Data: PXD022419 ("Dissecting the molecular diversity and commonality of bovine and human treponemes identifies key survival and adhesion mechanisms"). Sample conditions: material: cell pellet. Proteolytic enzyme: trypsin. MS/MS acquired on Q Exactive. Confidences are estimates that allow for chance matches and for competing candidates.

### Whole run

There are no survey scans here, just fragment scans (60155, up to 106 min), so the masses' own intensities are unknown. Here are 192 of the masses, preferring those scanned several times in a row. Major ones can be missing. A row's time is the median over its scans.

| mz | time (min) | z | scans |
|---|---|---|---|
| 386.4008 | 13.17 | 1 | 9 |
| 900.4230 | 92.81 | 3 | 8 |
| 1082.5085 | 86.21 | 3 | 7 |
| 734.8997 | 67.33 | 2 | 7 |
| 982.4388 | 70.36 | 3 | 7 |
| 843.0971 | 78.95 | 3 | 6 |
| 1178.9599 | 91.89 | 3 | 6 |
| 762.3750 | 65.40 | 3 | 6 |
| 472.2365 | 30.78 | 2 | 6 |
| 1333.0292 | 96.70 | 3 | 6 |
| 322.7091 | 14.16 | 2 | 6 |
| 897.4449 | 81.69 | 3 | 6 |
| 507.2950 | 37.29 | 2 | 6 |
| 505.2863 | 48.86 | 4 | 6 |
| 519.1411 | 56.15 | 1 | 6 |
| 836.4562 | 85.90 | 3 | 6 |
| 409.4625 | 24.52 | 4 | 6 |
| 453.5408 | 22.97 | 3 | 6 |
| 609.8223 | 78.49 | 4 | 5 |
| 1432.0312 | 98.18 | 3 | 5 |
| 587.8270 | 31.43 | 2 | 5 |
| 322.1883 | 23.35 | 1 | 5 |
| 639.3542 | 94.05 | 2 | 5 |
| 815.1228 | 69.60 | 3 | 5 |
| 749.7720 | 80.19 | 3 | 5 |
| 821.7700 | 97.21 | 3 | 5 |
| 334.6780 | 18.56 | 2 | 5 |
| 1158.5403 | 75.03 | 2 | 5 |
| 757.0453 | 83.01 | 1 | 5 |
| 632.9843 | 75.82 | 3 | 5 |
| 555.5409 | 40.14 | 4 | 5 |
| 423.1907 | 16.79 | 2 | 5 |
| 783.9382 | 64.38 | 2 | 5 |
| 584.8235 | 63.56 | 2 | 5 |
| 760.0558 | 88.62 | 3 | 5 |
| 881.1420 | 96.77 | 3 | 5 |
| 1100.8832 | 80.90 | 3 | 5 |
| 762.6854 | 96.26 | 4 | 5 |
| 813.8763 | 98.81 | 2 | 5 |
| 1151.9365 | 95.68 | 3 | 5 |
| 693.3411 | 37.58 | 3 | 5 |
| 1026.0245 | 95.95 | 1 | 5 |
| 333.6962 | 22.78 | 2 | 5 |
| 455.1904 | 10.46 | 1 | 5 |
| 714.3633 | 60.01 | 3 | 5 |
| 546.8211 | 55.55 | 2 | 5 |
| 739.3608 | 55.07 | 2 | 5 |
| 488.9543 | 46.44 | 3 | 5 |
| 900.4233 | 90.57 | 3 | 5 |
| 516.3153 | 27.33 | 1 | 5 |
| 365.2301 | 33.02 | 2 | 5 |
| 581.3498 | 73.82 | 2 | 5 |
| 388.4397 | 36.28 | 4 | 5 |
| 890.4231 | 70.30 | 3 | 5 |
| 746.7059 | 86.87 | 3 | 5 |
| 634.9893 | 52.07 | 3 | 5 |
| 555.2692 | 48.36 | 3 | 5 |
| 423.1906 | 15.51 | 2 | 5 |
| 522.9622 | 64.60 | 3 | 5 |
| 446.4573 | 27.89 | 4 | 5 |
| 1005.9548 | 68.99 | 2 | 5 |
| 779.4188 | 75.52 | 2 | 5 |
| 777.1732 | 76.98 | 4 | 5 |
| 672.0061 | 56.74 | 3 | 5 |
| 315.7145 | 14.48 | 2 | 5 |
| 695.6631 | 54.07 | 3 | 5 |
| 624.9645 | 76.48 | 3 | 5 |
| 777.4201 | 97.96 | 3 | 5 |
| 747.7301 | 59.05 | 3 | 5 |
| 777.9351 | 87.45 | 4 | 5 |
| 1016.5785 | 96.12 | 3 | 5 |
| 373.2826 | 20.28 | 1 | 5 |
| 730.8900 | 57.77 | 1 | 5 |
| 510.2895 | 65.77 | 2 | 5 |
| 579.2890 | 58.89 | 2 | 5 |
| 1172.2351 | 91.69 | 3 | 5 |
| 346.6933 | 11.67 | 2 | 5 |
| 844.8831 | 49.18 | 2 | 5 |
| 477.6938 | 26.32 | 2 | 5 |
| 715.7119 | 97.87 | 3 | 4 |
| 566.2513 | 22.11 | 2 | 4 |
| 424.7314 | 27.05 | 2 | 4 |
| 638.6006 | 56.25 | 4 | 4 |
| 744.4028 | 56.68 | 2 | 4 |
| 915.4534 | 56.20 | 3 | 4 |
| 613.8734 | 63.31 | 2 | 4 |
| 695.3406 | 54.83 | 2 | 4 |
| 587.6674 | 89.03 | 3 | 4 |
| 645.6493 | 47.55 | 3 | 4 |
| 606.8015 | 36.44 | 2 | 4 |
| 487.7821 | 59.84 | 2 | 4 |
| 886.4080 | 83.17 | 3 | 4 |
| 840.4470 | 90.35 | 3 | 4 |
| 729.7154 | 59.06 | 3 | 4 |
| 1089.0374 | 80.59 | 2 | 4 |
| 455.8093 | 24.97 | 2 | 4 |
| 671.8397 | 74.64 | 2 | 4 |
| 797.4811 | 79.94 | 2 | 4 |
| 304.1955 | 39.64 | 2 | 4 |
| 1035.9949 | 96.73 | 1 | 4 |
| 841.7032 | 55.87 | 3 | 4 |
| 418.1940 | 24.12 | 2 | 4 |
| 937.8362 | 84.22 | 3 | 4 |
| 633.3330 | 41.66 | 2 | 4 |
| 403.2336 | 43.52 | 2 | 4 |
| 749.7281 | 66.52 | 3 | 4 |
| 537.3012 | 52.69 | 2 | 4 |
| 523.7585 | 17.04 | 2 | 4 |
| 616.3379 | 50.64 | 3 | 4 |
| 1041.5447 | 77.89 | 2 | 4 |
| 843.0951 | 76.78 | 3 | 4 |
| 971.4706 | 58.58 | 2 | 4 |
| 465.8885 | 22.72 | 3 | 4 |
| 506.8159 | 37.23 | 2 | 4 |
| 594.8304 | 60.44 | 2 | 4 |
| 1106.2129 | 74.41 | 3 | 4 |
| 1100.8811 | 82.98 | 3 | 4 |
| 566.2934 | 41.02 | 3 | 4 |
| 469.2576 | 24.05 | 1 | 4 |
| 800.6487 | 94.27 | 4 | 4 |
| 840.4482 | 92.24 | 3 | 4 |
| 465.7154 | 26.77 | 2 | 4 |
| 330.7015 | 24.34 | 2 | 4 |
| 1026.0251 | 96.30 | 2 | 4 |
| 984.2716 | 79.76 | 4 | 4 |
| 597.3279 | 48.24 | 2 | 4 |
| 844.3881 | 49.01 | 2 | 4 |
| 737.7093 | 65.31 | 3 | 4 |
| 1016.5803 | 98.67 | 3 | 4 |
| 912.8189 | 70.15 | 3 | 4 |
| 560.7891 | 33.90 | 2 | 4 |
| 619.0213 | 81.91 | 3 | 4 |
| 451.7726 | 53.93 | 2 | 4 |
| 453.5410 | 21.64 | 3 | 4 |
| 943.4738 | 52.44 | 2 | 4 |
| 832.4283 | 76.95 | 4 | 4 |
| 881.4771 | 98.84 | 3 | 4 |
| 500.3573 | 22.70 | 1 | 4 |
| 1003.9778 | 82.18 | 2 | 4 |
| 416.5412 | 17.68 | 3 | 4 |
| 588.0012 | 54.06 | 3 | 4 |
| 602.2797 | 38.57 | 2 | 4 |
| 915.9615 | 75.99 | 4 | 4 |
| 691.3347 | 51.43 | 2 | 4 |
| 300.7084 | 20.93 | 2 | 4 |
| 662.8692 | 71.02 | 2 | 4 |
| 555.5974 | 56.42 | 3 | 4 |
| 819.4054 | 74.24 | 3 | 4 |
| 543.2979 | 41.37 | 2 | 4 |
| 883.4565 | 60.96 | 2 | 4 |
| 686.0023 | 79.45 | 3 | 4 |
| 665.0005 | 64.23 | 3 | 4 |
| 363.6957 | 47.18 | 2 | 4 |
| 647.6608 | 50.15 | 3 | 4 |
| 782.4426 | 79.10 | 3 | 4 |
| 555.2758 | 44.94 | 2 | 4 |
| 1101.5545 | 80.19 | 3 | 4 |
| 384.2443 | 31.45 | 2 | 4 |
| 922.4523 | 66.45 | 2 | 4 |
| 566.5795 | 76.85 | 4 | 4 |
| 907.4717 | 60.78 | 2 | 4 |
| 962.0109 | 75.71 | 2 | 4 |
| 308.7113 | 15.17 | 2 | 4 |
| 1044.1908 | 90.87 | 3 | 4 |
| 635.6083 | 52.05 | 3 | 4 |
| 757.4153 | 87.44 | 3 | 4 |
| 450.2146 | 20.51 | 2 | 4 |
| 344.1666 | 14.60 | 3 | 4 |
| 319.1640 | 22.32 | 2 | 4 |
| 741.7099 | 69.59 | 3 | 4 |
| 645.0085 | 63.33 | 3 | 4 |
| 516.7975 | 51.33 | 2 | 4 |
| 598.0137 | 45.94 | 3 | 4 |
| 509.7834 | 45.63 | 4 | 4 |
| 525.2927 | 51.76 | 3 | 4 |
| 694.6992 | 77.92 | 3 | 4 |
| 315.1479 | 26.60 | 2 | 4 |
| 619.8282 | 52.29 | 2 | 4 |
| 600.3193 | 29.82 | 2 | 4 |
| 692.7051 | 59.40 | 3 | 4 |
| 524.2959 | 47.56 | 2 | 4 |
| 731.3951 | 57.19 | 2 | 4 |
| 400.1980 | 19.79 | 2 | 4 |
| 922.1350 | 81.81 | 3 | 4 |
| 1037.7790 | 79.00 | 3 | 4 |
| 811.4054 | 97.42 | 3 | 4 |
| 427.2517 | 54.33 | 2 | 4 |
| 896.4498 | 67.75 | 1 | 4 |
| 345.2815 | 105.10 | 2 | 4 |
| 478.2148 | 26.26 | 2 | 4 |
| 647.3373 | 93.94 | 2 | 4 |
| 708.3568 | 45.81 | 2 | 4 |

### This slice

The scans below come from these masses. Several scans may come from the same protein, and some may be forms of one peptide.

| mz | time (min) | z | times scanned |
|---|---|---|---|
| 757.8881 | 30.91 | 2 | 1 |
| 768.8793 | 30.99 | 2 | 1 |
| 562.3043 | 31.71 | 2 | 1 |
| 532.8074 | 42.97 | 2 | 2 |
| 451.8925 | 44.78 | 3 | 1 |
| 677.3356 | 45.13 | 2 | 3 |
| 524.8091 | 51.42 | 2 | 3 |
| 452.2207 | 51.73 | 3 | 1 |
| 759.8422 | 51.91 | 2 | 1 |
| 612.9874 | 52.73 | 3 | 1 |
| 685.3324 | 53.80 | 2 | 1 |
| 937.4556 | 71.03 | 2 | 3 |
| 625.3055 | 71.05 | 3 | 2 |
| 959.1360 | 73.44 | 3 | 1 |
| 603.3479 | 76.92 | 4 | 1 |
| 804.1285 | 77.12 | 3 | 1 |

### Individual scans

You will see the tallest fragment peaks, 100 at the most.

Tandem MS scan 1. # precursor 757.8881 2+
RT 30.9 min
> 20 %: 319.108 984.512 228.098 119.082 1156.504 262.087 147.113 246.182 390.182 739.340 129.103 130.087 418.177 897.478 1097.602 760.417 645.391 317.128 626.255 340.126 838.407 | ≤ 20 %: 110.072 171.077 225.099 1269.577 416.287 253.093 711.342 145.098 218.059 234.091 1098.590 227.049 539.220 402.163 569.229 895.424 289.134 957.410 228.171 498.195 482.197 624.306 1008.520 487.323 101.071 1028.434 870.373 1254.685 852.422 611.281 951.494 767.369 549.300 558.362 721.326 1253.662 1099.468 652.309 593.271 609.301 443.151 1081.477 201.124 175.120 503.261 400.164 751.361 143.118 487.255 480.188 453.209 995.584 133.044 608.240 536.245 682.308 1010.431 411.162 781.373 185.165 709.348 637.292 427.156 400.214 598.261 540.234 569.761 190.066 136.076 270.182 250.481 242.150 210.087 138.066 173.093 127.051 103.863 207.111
Possible sequences:
#1 TC[Carbamidomethyl]GVISHDSAAGIVK | very strong, 99%
From: Aldehyde-alcohol dehydrogenase (adhE, A0A0B7H3C5, Treponema phagedenis)
Peak annotations: y1 (147.113); y2 (246.182); y4 (416.287); y5 (487.323); y6 (558.362); y7 (645.391); y8 (760.417); y9 (897.478); y10 (984.512); y11 (1097.602); y11++ (549.300); y13 (1253.662); b2 (262.087); b3 (319.108); b4 (418.177); b8 (870.373); b9 (957.410); b10 (1028.434); b11 (1099.468); b12 (1156.504); b13 (1269.577); y1-H2O (129.103); y1-NH3 (130.087); y2-H2O (228.171); b4-H2O (400.164); b10-H2O (1010.431); b11-H2O (1081.477); b12-H2O++ (569.761); a2 (234.091); a4 (390.182); int C[Carbamidomethyl]G-CO (190.066); int IS (201.124); int C[Carbamidomethyl]G (218.059); int SH (225.099); int AGI (242.150); int HD (253.093); int GVI (270.182); int C[Carbamidomethyl]GV (317.128); int SHD (340.126); int HDSA (411.162); int SHDS (427.156); int ISHD (453.209); immonium H (110.072); immonium C(cam) (133.044)

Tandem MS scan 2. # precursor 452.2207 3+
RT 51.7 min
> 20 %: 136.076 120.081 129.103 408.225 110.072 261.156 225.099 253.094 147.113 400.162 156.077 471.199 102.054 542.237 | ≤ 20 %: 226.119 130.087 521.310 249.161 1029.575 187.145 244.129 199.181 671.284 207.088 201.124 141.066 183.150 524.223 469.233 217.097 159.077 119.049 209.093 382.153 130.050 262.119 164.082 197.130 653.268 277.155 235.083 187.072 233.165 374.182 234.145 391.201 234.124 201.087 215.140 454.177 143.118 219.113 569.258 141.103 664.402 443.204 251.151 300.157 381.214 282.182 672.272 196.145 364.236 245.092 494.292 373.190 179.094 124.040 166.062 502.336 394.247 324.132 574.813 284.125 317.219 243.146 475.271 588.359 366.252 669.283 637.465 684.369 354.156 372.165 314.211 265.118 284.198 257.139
Possible sequences:
#1 N[Deamidated]HFAAEYIFNK | very strong, 99%
From: Aldehyde-alcohol dehydrogenase (adhE, A0A0B7H3C5, Treponema phagedenis)
Peak annotations: y1 (147.113); y2 (261.156); y3 (408.225); y4 (521.310); y5 (684.369); b2 (253.094); b3 (400.162); b4 (471.199); b5 (542.237); b6 (671.284); y1-H2O (129.103); y1-NH3 (130.087); y2-H2O (243.146); y2-NH3 (244.129); y3-NH3 (391.201); b2-H2O (235.083); b3-H2O (382.153); b4-NH3 (454.177); b5-H2O (524.223); b6-H2O (653.268); a2 (225.099); a3 (372.165); a4 (443.204); int AE (201.087); int FA (219.113); int FN-CO (234.124); int YI-CO (249.161); int FN (262.119); int YI (277.155); immonium E (102.054); immonium H (110.072); immonium F (120.081); immonium Y (136.076)

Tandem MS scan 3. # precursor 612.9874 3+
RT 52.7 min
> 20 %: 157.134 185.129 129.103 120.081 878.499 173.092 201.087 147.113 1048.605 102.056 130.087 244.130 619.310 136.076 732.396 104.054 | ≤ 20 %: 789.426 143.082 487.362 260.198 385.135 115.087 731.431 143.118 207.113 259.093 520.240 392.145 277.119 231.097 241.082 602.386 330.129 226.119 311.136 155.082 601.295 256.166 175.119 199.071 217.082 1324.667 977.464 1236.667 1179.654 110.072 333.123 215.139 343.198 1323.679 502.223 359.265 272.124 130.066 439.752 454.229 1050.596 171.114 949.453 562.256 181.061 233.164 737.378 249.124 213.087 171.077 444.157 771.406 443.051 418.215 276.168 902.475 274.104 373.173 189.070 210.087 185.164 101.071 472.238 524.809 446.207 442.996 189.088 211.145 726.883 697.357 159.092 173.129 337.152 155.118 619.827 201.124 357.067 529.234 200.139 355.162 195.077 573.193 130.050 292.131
Possible sequences:
#1 LAAEESGMGIFEDKVIK | very strong, 99%
From: Aldehyde-alcohol dehydrogenase (adhE, A0A0B7H3C5, Treponema phagedenis)
Peak annotations: y1 (147.113); y2 (260.198); y3 (359.265); y4 (487.362); y5 (602.386); y6 (731.431); y7 (878.499); y7++ (439.752); y9 (1048.605); y9++ (524.809); y10 (1179.654); y11 (1236.667); b2 (185.129); b3 (256.166); y1-H2O (129.103); y1-NH3 (130.087); a2 (157.134); int AA-CO (115.087); int AA (143.082); int GI-CO (143.118); int GI (171.114); int AE-CO (173.092); int GM (189.070); int ES-CO (189.088); int ES-H2O (199.071); int AE (201.087); int ES (217.082); int EE-CO (231.097); int EE-H2O (241.082); int DK (244.130); int FE-CO (249.124); int EE (259.093); int AAE (272.124); int ESG (274.104); int FE (277.119); int AEE (330.129); int SGMG (333.123); int DKV (343.198); int EDK-H2O (355.162); int EDK (373.173); int FED (392.145); int EDKV (472.238); int FEDK (520.240); immonium E (102.056); immonium M (104.054); immonium F (120.081)

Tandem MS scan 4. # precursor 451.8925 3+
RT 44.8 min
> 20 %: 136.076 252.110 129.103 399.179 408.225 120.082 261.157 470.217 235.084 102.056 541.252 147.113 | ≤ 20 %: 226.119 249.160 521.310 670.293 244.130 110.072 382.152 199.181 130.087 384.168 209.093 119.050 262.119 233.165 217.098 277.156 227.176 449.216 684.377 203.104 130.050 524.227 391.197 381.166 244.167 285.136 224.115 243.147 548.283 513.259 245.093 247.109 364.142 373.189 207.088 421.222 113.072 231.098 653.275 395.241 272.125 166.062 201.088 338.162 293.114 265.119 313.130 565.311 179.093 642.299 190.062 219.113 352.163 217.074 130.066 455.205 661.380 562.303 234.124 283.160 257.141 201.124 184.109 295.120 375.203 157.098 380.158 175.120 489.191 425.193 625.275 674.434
Against scan 2, this peptide measures about 0.98 Da lighter. Recurring here: scan 2's y1, y2, y3, y4 and y5. Shifted by that mass: scan 2's b2 to 252.110, b3 to 399.179, b4 to 470.217, b5 to 541.252, b6 to 670.293.
Possible sequences:
#1 NHFAAEYIFNK | very strong, 99%
From: Aldehyde-alcohol dehydrogenase (adhE, A0A0B7H3C5, Treponema phagedenis)
Peak annotations: y1 (147.113); y2 (261.157); y3 (408.225); y4 (521.310); y5 (684.377); b2 (252.110); b3 (399.179); b4 (470.217); b5 (541.252); b6 (670.293); y1-H2O (129.103); y1-NH3 (130.087); y2-H2O (243.147); y2-NH3 (244.130); y3-NH3 (391.197); b2-NH3 (235.084); b3-H2O (381.166); b3-NH3 (382.152); b5-NH3 (524.227); b6-NH3 (653.275); a2 (224.115); a5 (513.259); a6 (642.299); int AE (201.088); int FA (219.113); int FN-CO (234.124); int YI-CO (249.160); int HF-CO (257.141); int FN (262.119); int EY-CO (265.119); int AAE (272.125); int YI (277.156); int HF (285.136); int EY (293.114); int IFN (375.203); immonium E (102.056); immonium H (110.072); immonium F (120.082); immonium Y (136.076)

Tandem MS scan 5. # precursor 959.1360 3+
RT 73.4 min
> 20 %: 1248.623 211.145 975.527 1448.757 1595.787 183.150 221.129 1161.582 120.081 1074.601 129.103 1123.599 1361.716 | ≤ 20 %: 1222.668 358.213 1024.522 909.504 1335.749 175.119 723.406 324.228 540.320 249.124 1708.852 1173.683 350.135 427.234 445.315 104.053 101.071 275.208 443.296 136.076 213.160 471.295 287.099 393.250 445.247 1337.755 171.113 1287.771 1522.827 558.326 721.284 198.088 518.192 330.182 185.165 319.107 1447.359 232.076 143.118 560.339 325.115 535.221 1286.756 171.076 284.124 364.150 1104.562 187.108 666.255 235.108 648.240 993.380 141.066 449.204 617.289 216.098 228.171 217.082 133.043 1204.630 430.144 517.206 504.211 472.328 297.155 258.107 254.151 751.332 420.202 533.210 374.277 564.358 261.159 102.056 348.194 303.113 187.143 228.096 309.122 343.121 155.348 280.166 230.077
Possible sequences:
#1 TFDNGMIC[Carbamidomethyl]ASEQSVIVVDSVYDAVKK | very strong, 99%
From: Aldehyde-alcohol dehydrogenase (adhE, A0A0B7H3C5, Treponema phagedenis)
Peak annotations: y2 (275.208); y3 (374.277); y4 (445.315); y5 (560.339); y6 (723.406); y8 (909.504); y9 (1024.522); y10 (1123.599); y11 (1222.668); y12 (1335.749); b2 (249.124); b3 (364.150); b5 (535.221); b6 (666.255); y1-H2O (129.103); b5-H2O (517.206); b5-NH3 (518.192); b6-H2O (648.240); b9-NH3 (993.380); a2 (221.129); int DNG (287.099); int NGM (303.113); int C[Carbamidomethyl]AS (319.107); int YDA (350.135); int VYDA (449.204); immonium Q (101.071); immonium E (102.056); immonium M (104.053); immonium F (120.081); immonium C(cam) (133.043); immonium Y (136.076)
Likely also present: LPIFSISGEPYNELLAR (2+), giving y1 (175.119); b2 (211.145); b3 (324.228); b4 (471.295); b5 (558.326); y8 (975.527); y9 (1104.562); y10 (1161.582); b11 (1204.630); y11 (1248.623)

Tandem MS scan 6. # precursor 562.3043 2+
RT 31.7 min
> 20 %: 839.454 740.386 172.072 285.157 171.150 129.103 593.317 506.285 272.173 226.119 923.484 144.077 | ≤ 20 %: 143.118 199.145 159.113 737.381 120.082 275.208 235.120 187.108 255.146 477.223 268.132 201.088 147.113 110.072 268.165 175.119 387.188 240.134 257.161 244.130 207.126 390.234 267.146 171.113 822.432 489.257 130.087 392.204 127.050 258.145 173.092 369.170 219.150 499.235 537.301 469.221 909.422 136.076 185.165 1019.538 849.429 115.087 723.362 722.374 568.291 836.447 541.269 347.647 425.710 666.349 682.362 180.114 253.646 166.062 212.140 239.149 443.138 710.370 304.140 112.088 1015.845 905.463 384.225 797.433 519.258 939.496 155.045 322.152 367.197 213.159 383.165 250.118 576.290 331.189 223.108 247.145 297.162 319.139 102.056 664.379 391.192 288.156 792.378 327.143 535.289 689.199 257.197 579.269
Possible sequences:
#1 NGIVFSPHPR | very strong, 99%
From: Aldehyde-alcohol dehydrogenase (adhE, A0A0B7H3C5, Treponema phagedenis)
Peak annotations: y1 (175.119); y2 (272.173); y4 (506.285); y5 (593.317); y5++ (297.162); y6 (740.386); y7 (839.454); b2 (172.072); b3 (285.157); b4 (384.225); y2-NH3 (255.146); y3-NH3 (392.204); y4-NH3 (489.257); y5-NH3 (576.290); y5-H2O++ (288.156); y6-H2O (722.374); y6-NH3 (723.362); y7-NH3 (822.432); b2-NH3 (155.045); b3-H2O (267.146); b3-NH3 (268.132); b4-NH3 (367.197); a2 (144.077); a3 (257.161); int GI-CO (143.118); int GI (171.113); int IV-CO (185.165); int PH-CO (207.126); int IV (213.159); int VF-CO (219.150); int PH (235.120); int VF (247.145); int SPH-H2O (304.140); int SPH (322.152); int FSPH (469.221); immonium H (110.072); immonium R-NH3 (112.088); immonium F (120.082)
Likely also present: VVSVAEFDKK (2+), giving y1 (147.113); b2 (199.145); y2 (275.208); y3 (390.234); y4 (537.301); y5 (666.349); y6 (737.381); y8 (923.484)

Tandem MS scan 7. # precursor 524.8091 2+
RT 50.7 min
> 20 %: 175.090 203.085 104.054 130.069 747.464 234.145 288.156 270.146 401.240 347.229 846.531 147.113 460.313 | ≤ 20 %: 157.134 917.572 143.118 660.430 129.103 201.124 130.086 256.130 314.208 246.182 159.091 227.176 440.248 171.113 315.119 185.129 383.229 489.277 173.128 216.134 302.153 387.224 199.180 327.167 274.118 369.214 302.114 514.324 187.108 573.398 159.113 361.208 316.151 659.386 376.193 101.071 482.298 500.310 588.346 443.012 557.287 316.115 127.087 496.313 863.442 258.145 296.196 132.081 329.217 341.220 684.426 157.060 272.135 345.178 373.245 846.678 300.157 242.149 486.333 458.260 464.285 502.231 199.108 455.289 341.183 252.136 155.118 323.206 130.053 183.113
Possible sequences:
#1 MAVSSILLSK | very strong, 99%
From: Aldehyde-alcohol dehydrogenase (adhE, A0A0B7H3C5, Treponema phagedenis)
Peak annotations: y1 (147.113); y2 (234.145); y3 (347.229); y4 (460.313); y5 (573.398); y6 (660.430); y7 (747.464); y8 (846.531); y9 (917.572); b2 (203.085); b3 (302.153); y1-H2O (129.103); y1-NH3 (130.086); y2-H2O (216.134); y3-H2O (329.217); a2 (175.090); int AV-CO (143.118); int VS-CO (159.113); int AV (171.113); int SI-CO (173.128); int SI-H2O (183.113); int VS (187.108); int IL-CO (199.180); int SI (201.124); int IL (227.176); int AVS (258.145); int SSI-H2O (270.146); int SSI (288.156); int SIL-H2O (296.196); int SIL (314.208); int AVSS (345.178); int VSSI (387.224); int SSIL (401.240); immonium M (104.054)
Likely also present: IKDEALVAAAVLSNR (3+), giving y3 (376.193); y4 (489.277); y5 (588.346); y6 (659.386)

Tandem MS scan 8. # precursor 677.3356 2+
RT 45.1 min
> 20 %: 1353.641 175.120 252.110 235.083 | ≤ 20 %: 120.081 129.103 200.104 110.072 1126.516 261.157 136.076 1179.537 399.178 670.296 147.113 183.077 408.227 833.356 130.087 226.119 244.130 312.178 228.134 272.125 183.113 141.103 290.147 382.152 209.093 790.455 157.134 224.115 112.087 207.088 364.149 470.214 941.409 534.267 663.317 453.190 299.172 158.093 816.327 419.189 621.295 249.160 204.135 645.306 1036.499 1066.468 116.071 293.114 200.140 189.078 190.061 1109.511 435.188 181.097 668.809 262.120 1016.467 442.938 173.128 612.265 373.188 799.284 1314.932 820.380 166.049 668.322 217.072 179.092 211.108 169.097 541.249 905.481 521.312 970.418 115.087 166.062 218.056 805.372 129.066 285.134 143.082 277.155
Same neutral mass as scan 4, at another charge and at about the same time. Recurring here: scan 4's b3, b4, b5, b6, y1, y2, y3 and y4.
Possible sequences:
#1 NHFAAEYIFNK | very strong, 99%
From: Aldehyde-alcohol dehydrogenase (adhE, A0A0B7H3C5, Treponema phagedenis)
Peak annotations: y1 (147.113); y2 (261.157); y3 (408.227); y4 (521.312); b2 (252.110); b3 (399.178); b4 (470.214); b5 (541.249); b6 (670.296); b7 (833.356); y1-H2O (129.103); y1-NH3 (130.087); y2-NH3 (244.130); b2-NH3 (235.083); b3-NH3 (382.152); b4-NH3 (453.190); b5-H2O++ (262.120); b7-NH3 (816.327); a2 (224.115); parent-H2O++ (668.322); parent-NH3++ (668.809); int AAE (272.125); int AEY (364.149); int AAEY (435.188); immonium H (110.072); immonium F (120.081); immonium Y (136.076)

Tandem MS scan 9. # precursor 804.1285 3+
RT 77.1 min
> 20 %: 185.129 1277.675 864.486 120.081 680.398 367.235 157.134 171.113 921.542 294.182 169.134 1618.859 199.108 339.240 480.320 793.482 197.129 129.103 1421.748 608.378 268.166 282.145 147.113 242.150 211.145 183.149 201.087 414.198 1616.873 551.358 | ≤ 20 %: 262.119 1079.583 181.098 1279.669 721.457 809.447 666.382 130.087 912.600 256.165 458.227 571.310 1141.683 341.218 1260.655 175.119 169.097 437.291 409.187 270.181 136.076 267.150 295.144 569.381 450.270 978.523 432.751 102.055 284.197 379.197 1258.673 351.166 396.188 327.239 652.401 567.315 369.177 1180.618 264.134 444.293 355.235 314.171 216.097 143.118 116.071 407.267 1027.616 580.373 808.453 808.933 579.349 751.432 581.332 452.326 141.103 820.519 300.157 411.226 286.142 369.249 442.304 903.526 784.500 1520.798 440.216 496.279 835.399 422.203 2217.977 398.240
Possible sequences:
#1 IAEPLGVIAGIVPTTNPTSTAIFK | very strong, 99%
From: Aldehyde-alcohol dehydrogenase (adhE, A0A0B7H3C5, Treponema phagedenis)
Peak annotations: y1 (147.113); y2 (294.182); y3 (407.267); y5 (579.349); y6 (666.382); y8 (864.486); y8++ (432.751); y9 (978.523); y10 (1079.583); y11 (1180.618); y12 (1277.675); y16++ (809.447); b2 (185.129); b3 (314.171); b4 (411.226); b6 (581.332); b7 (680.398); b8 (793.482); b10 (921.542); y1-H2O (129.103); y1-NH3 (130.087); y12-NH3 (1260.655); b10-H2O (903.526); a2 (157.134); a7 (652.401); int LG-CO (143.118); int VP-CO (169.134); int LG (171.113); int PT-H2O (181.098); int PL-CO (183.149); int VP (197.129); int PT (199.108); int AE (201.087); int PL (211.145); int TN (216.097); int IAG (242.150); int PLG (268.166); int LGV (270.181); int PTT-H2O (282.145); int VIA (284.197); int PTS (286.142); int PTT (300.157); int GVIA (341.218); int IAGI (355.235); int PLGV (367.235); int PTTN (414.198); int PTSTA (458.227); int PLGVI (480.320); int PLGVIA (551.358); int PTSTAI (571.310); immonium E (102.055); immonium F (120.081)

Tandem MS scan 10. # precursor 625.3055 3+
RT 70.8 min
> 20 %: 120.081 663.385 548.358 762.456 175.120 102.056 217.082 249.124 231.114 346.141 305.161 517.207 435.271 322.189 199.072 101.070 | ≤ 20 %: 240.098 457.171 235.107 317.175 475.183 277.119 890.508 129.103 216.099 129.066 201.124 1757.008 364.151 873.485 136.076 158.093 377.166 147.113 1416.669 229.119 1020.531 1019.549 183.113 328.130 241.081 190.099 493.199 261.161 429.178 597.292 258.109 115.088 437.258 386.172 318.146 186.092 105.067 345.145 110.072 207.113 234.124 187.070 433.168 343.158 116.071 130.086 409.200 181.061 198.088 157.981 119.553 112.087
Possible sequences:
#1 EFSEFSQEQVDLIFR | very strong, 99%
From: Aldehyde-alcohol dehydrogenase (adhE, A0A0B7H3C5, Treponema phagedenis)
Peak annotations: y1 (175.120); y2 (322.189); y3 (435.271); y4 (548.358); y5 (663.385); y6 (762.456); y7 (890.508); y8 (1019.549); b2 (277.119); b3 (364.151); b4 (493.199); y1-NH3 (158.093); y2-NH3 (305.161); y7-NH3 (873.485); b3-H2O (346.141); b4-H2O (475.183); a1 (102.056); a2 (249.124); int SQ-H2O (198.088); int SE-H2O (199.072); int DL-CO (201.124); int FS-CO (207.113); int SQ (216.099); int SE (217.082); int DL (229.119); int FS (235.107); int QE-H2O (240.098); int QE (258.109); int IF (261.161); immonium Q (101.070); immonium R-NH3 (112.087); immonium F (120.081)

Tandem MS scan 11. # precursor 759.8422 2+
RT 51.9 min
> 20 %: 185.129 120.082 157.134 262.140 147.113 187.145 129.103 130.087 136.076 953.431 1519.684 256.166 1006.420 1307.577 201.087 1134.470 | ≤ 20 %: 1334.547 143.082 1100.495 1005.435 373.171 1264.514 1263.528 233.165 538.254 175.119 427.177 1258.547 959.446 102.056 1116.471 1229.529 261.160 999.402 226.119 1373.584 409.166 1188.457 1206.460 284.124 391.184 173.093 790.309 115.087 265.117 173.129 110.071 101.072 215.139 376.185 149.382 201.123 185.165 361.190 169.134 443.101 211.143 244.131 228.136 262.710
Against scan 3, this peptide measures about 318.27 Da lighter. The peaks in common include that scan's b2, b3 and y1.
Possible sequences:
#1 LAAEESGMGIFEDK plus a sodium ion in place of a proton (+21.982 Da), site not determined | strong, 90%
From: Aldehyde-alcohol dehydrogenase (adhE, A0A0B7H3C5, Treponema phagedenis)
Peak annotations: y1 (147.113); y2 (262.140); y3 (391.184); y4 (538.254); y10 (1134.470); y11 (1263.528); y12 (1334.547); b2 (185.129); b3 (256.166); y1-H2O (129.103); y1-NH3 (130.087); y2-H2O (244.131); y3-H2O (373.171); y10-H2O (1116.471); a2 (157.134); int AA-CO (115.087); int AA (143.082); int AE-CO (173.093); int AE (201.087); int IF-CO (233.165); int IF (261.160); immonium E (102.056); immonium F (120.082)

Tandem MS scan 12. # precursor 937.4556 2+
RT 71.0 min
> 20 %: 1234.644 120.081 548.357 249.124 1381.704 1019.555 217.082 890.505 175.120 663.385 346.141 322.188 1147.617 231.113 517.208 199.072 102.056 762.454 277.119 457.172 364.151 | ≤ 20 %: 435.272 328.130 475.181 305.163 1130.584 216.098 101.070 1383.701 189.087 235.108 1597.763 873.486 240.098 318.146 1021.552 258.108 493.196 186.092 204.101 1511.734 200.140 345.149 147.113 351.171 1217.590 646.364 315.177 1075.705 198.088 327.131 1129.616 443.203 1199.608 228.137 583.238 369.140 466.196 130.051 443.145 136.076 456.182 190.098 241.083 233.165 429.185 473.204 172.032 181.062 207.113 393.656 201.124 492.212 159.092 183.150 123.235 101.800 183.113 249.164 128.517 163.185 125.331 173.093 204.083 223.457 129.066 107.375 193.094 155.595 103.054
Same neutral mass as scan 10, at another charge and at about the same time. Shared peaks include that scan's y1, y2, y3, y4, y5, y6, y7 and y8.
Possible sequences:
#1 EFSEFSQEQVDLIFR | very strong, 99%
From: Aldehyde-alcohol dehydrogenase (adhE, A0A0B7H3C5, Treponema phagedenis)
Peak annotations: y1 (175.120); y2 (322.188); y3 (435.272); y4 (548.357); y5 (663.385); y6 (762.454); y7 (890.505); y8 (1019.555); y9 (1147.617); y10 (1234.644); y11 (1381.704); b2 (277.119); b3 (364.151); b4 (493.196); y2-NH3 (305.163); y5-NH3 (646.364); y7-NH3 (873.486); y9-NH3 (1130.584); b3-H2O (346.141); b4-H2O (475.181); a1 (102.056); a2 (249.124); int SE-CO (189.087); int SQ-H2O (198.088); int SE-H2O (199.072); int QV-CO (200.140); int FS-CO (207.113); int SQ (216.098); int SE (217.082); int QV (228.137); int FS (235.108); int QE-H2O (240.098); int QE (258.108); int SQEQ (473.204); int EFSQ (492.212); immonium Q (101.070); immonium F (120.081)

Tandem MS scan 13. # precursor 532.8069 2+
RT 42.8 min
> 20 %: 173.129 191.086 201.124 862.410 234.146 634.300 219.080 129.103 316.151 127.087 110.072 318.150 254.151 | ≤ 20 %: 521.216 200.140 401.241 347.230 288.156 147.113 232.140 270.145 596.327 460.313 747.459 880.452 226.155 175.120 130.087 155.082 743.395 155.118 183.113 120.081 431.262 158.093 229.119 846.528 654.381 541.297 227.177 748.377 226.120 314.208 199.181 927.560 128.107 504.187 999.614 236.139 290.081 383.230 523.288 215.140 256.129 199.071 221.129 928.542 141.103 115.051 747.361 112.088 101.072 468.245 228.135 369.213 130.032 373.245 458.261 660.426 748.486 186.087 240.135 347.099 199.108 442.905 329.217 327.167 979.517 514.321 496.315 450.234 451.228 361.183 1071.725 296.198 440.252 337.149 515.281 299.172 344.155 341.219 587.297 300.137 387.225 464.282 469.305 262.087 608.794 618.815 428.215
Relative to scan 7, this peptide measures about 16.00 Da heavier. The peaks in common include that scan's y1, y2, y3, y4, y6, y7 and y8. Shifted by that mass: scan 7's b2 to 219.080, b3 to 318.150.
Possible sequences:
#1 M[Oxidation]AVSSILLSK | very strong, 99%
From: Aldehyde-alcohol dehydrogenase (adhE, A0A0B7H3C5, Treponema phagedenis)
Peak annotations: y1 (147.113); y2 (234.146); y3 (347.230); y4 (460.313); y6 (660.426); y7 (747.459); y8 (846.528); b2 (219.080); b3 (318.150); y1-H2O (129.103); y1-NH3 (130.087); y3-H2O (329.217); b2-CH4SO (155.082); b3-CH4SO (254.151); b3-H2O (300.137); b5-CH4SO (428.215); b6-CH4SO (541.297); b7-CH4SO (654.381); a2 (191.086); int SSI-H2O (270.145); int SSI (288.156); int SIL-H2O (296.198); int SIL (314.208); int VSSI (387.225); int SSIL (401.241)
Likely also present: SLDIIC[Carbamidomethyl]EGR (2+), giving y1 (175.120); b2 (201.124); y2 (232.140); b3 (316.151); y3 (361.183); y4 (521.216); y5 (634.300); y7 (862.410)

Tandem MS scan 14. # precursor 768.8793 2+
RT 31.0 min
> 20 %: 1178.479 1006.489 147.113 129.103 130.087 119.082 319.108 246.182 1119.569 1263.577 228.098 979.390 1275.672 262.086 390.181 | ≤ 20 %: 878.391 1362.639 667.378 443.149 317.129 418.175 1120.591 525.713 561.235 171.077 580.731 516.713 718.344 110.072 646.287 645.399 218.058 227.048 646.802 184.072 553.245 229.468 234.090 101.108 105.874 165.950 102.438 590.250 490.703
Compared with scan 1, the neutral mass is about 21.98 Da heavier. The peaks in common include that scan's b2, b3, b4, y1, y2 and y7. Moved by the same mass: that scan's b9 to 979.390, b12 to 1178.479, y10 to 1006.489, y11 to 1119.569, y13 to 1275.672.
Possible sequences:
#1 TC[Carbamidomethyl]GVISHDSAAGIVK, carrying a sodium ion in place of a proton (+21.982 Da) at an undetermined site | strong, 90%
From: Aldehyde-alcohol dehydrogenase (adhE, A0A0B7H3C5, Treponema phagedenis)
Peak annotations: y1 (147.113); y2 (246.182); y7 (645.399); y10 (1006.489); y11 (1119.569); y13 (1275.672); y14++ (718.344); b2 (262.086); b3 (319.108); b4 (418.175); b9 (979.390); b10++ (525.713); b11++ (561.235); b12 (1178.479); b13++ (646.287); y1-H2O (129.103); y1-NH3 (130.087); b10-H2O++ (516.713); b12-H2O++ (580.731); a2 (234.090); a4 (390.181); int C[Carbamidomethyl]G (218.058); int C[Carbamidomethyl]GV (317.129); immonium K (101.108); immonium H (110.072)

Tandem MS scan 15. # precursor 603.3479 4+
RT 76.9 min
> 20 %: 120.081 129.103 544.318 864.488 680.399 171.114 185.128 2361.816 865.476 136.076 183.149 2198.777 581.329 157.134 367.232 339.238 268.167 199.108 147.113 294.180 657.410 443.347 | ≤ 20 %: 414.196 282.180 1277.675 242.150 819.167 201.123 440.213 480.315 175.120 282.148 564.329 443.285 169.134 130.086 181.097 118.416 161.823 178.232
Same neutral mass as scan 9, at another charge and at about the same time. Shared peaks include that scan's b2, b6, b7, y1, y2, y8 and y12.
Possible sequences:
#1 IAEPLGVIAGIVPTTNPTSTAIFK | strong, 90%
From: Aldehyde-alcohol dehydrogenase (adhE, A0A0B7H3C5, Treponema phagedenis)
Peak annotations: y1 (147.113); y2 (294.180); y8 (864.488); y12 (1277.675); b2 (185.128); b6 (581.329); b7 (680.399); y1-H2O (129.103); y1-NH3 (130.086); a2 (157.134); int IAG (242.150); int PLG (268.167); int PLGV (367.232); int PTTN (414.196); int PLGVI (480.315); immonium F (120.081)

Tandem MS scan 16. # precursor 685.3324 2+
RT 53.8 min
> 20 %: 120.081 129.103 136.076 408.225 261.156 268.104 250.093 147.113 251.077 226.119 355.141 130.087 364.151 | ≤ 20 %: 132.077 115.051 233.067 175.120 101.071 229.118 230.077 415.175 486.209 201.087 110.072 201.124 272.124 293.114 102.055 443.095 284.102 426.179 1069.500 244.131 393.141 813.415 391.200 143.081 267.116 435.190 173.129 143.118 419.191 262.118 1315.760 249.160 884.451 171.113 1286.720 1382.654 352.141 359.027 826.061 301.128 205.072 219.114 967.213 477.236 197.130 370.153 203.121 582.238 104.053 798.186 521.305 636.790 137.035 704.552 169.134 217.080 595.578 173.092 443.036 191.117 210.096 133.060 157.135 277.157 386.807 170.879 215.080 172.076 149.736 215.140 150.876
Against scan 8, this peptide measures about 15.99 Da heavier. Recurring here: that scan's y1, y2, y3 and y4. Shifted by that mass: that scan's b2 to 268.104, b3 to 415.175, b4 to 486.209.
Possible sequences:
#1 NH[Oxidation]FAAEYIFNK | moderate, 75%
From: Aldehyde-alcohol dehydrogenase (adhE, A0A0B7H3C5, Treponema phagedenis), if the peptide is right
Peak annotations: y1 (147.113); y2 (261.156); y3 (408.225); y4 (521.305); y6 (813.415); y7 (884.451); b2 (268.104); b3 (415.175); b4 (486.209); y1-H2O (129.103); y1-NH3 (130.087); y2-NH3 (244.131); y3-NH3 (391.200); b2-H2O (250.093); b2-NH3 (251.077); int AA (143.081); int AE-CO (173.092); int FA-CO (191.117); int AE (201.087); int FA (219.114); int YI-CO (249.160); int FN (262.118); int AAE (272.124); int YI (277.157); int EY (293.114); int H[Oxidation]F (301.128); int AEY (364.151); int FAAE (419.191); int AAEY (435.190); int AEYI (477.236); immonium E (102.055); immonium H (110.072); immonium F (120.081); immonium Y (136.076)

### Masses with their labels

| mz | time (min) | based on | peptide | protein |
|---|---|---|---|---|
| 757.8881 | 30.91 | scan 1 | TC[Carbamidomethyl]GVISHDSAAGIVK | adhE |
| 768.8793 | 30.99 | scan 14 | TC[Carbamidomethyl]GVISHDSAAGIVK plus a sodium ion in place of a proton (+21.982 Da), site not determined | adhE |
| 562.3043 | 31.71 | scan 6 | NGIVFSPHPR | adhE |
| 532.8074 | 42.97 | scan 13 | M[Oxidation]AVSSILLSK | adhE |
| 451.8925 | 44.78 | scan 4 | NHFAAEYIFNK | adhE |
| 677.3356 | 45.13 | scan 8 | NHFAAEYIFNK | adhE |
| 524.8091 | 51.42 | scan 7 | MAVSSILLSK | adhE |
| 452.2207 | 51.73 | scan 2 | N[Deamidated]HFAAEYIFNK | adhE |
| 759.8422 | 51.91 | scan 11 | LAAEESGMGIFEDK with a sodium ion in place of a proton (+21.982 Da); the site is not settled | adhE |
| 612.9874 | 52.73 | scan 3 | LAAEESGMGIFEDKVIK | adhE |
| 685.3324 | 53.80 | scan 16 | NH[Oxidation]FAAEYIFNK (uncertain) | adhE, if the peptide is right |
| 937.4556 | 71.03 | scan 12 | EFSEFSQEQVDLIFR | adhE |
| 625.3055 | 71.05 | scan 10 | EFSEFSQEQVDLIFR | adhE |
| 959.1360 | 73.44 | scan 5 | TFDNGMIC[Carbamidomethyl]ASEQSVIVVDSVYDAVKK | adhE |
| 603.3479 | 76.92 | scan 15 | IAEPLGVIAGIVPTTNPTSTAIFK | adhE |
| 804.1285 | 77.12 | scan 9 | IAEPLGVIAGIVPTTNPTSTAIFK | adhE |

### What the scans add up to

- Scans 1, 2, 3, 4, 5, 6, 7, 8, 9, 10, 11, 12, 13, 14 and 15: 9 peptides of Aldehyde-alcohol dehydrogenase (adhE, A0A0B7H3C5, Treponema phagedenis). These scans cover residues 22-36, 52-79, 85-123, 132-141 and 229-264 of its 884 residues. Scan 16 may belong here too.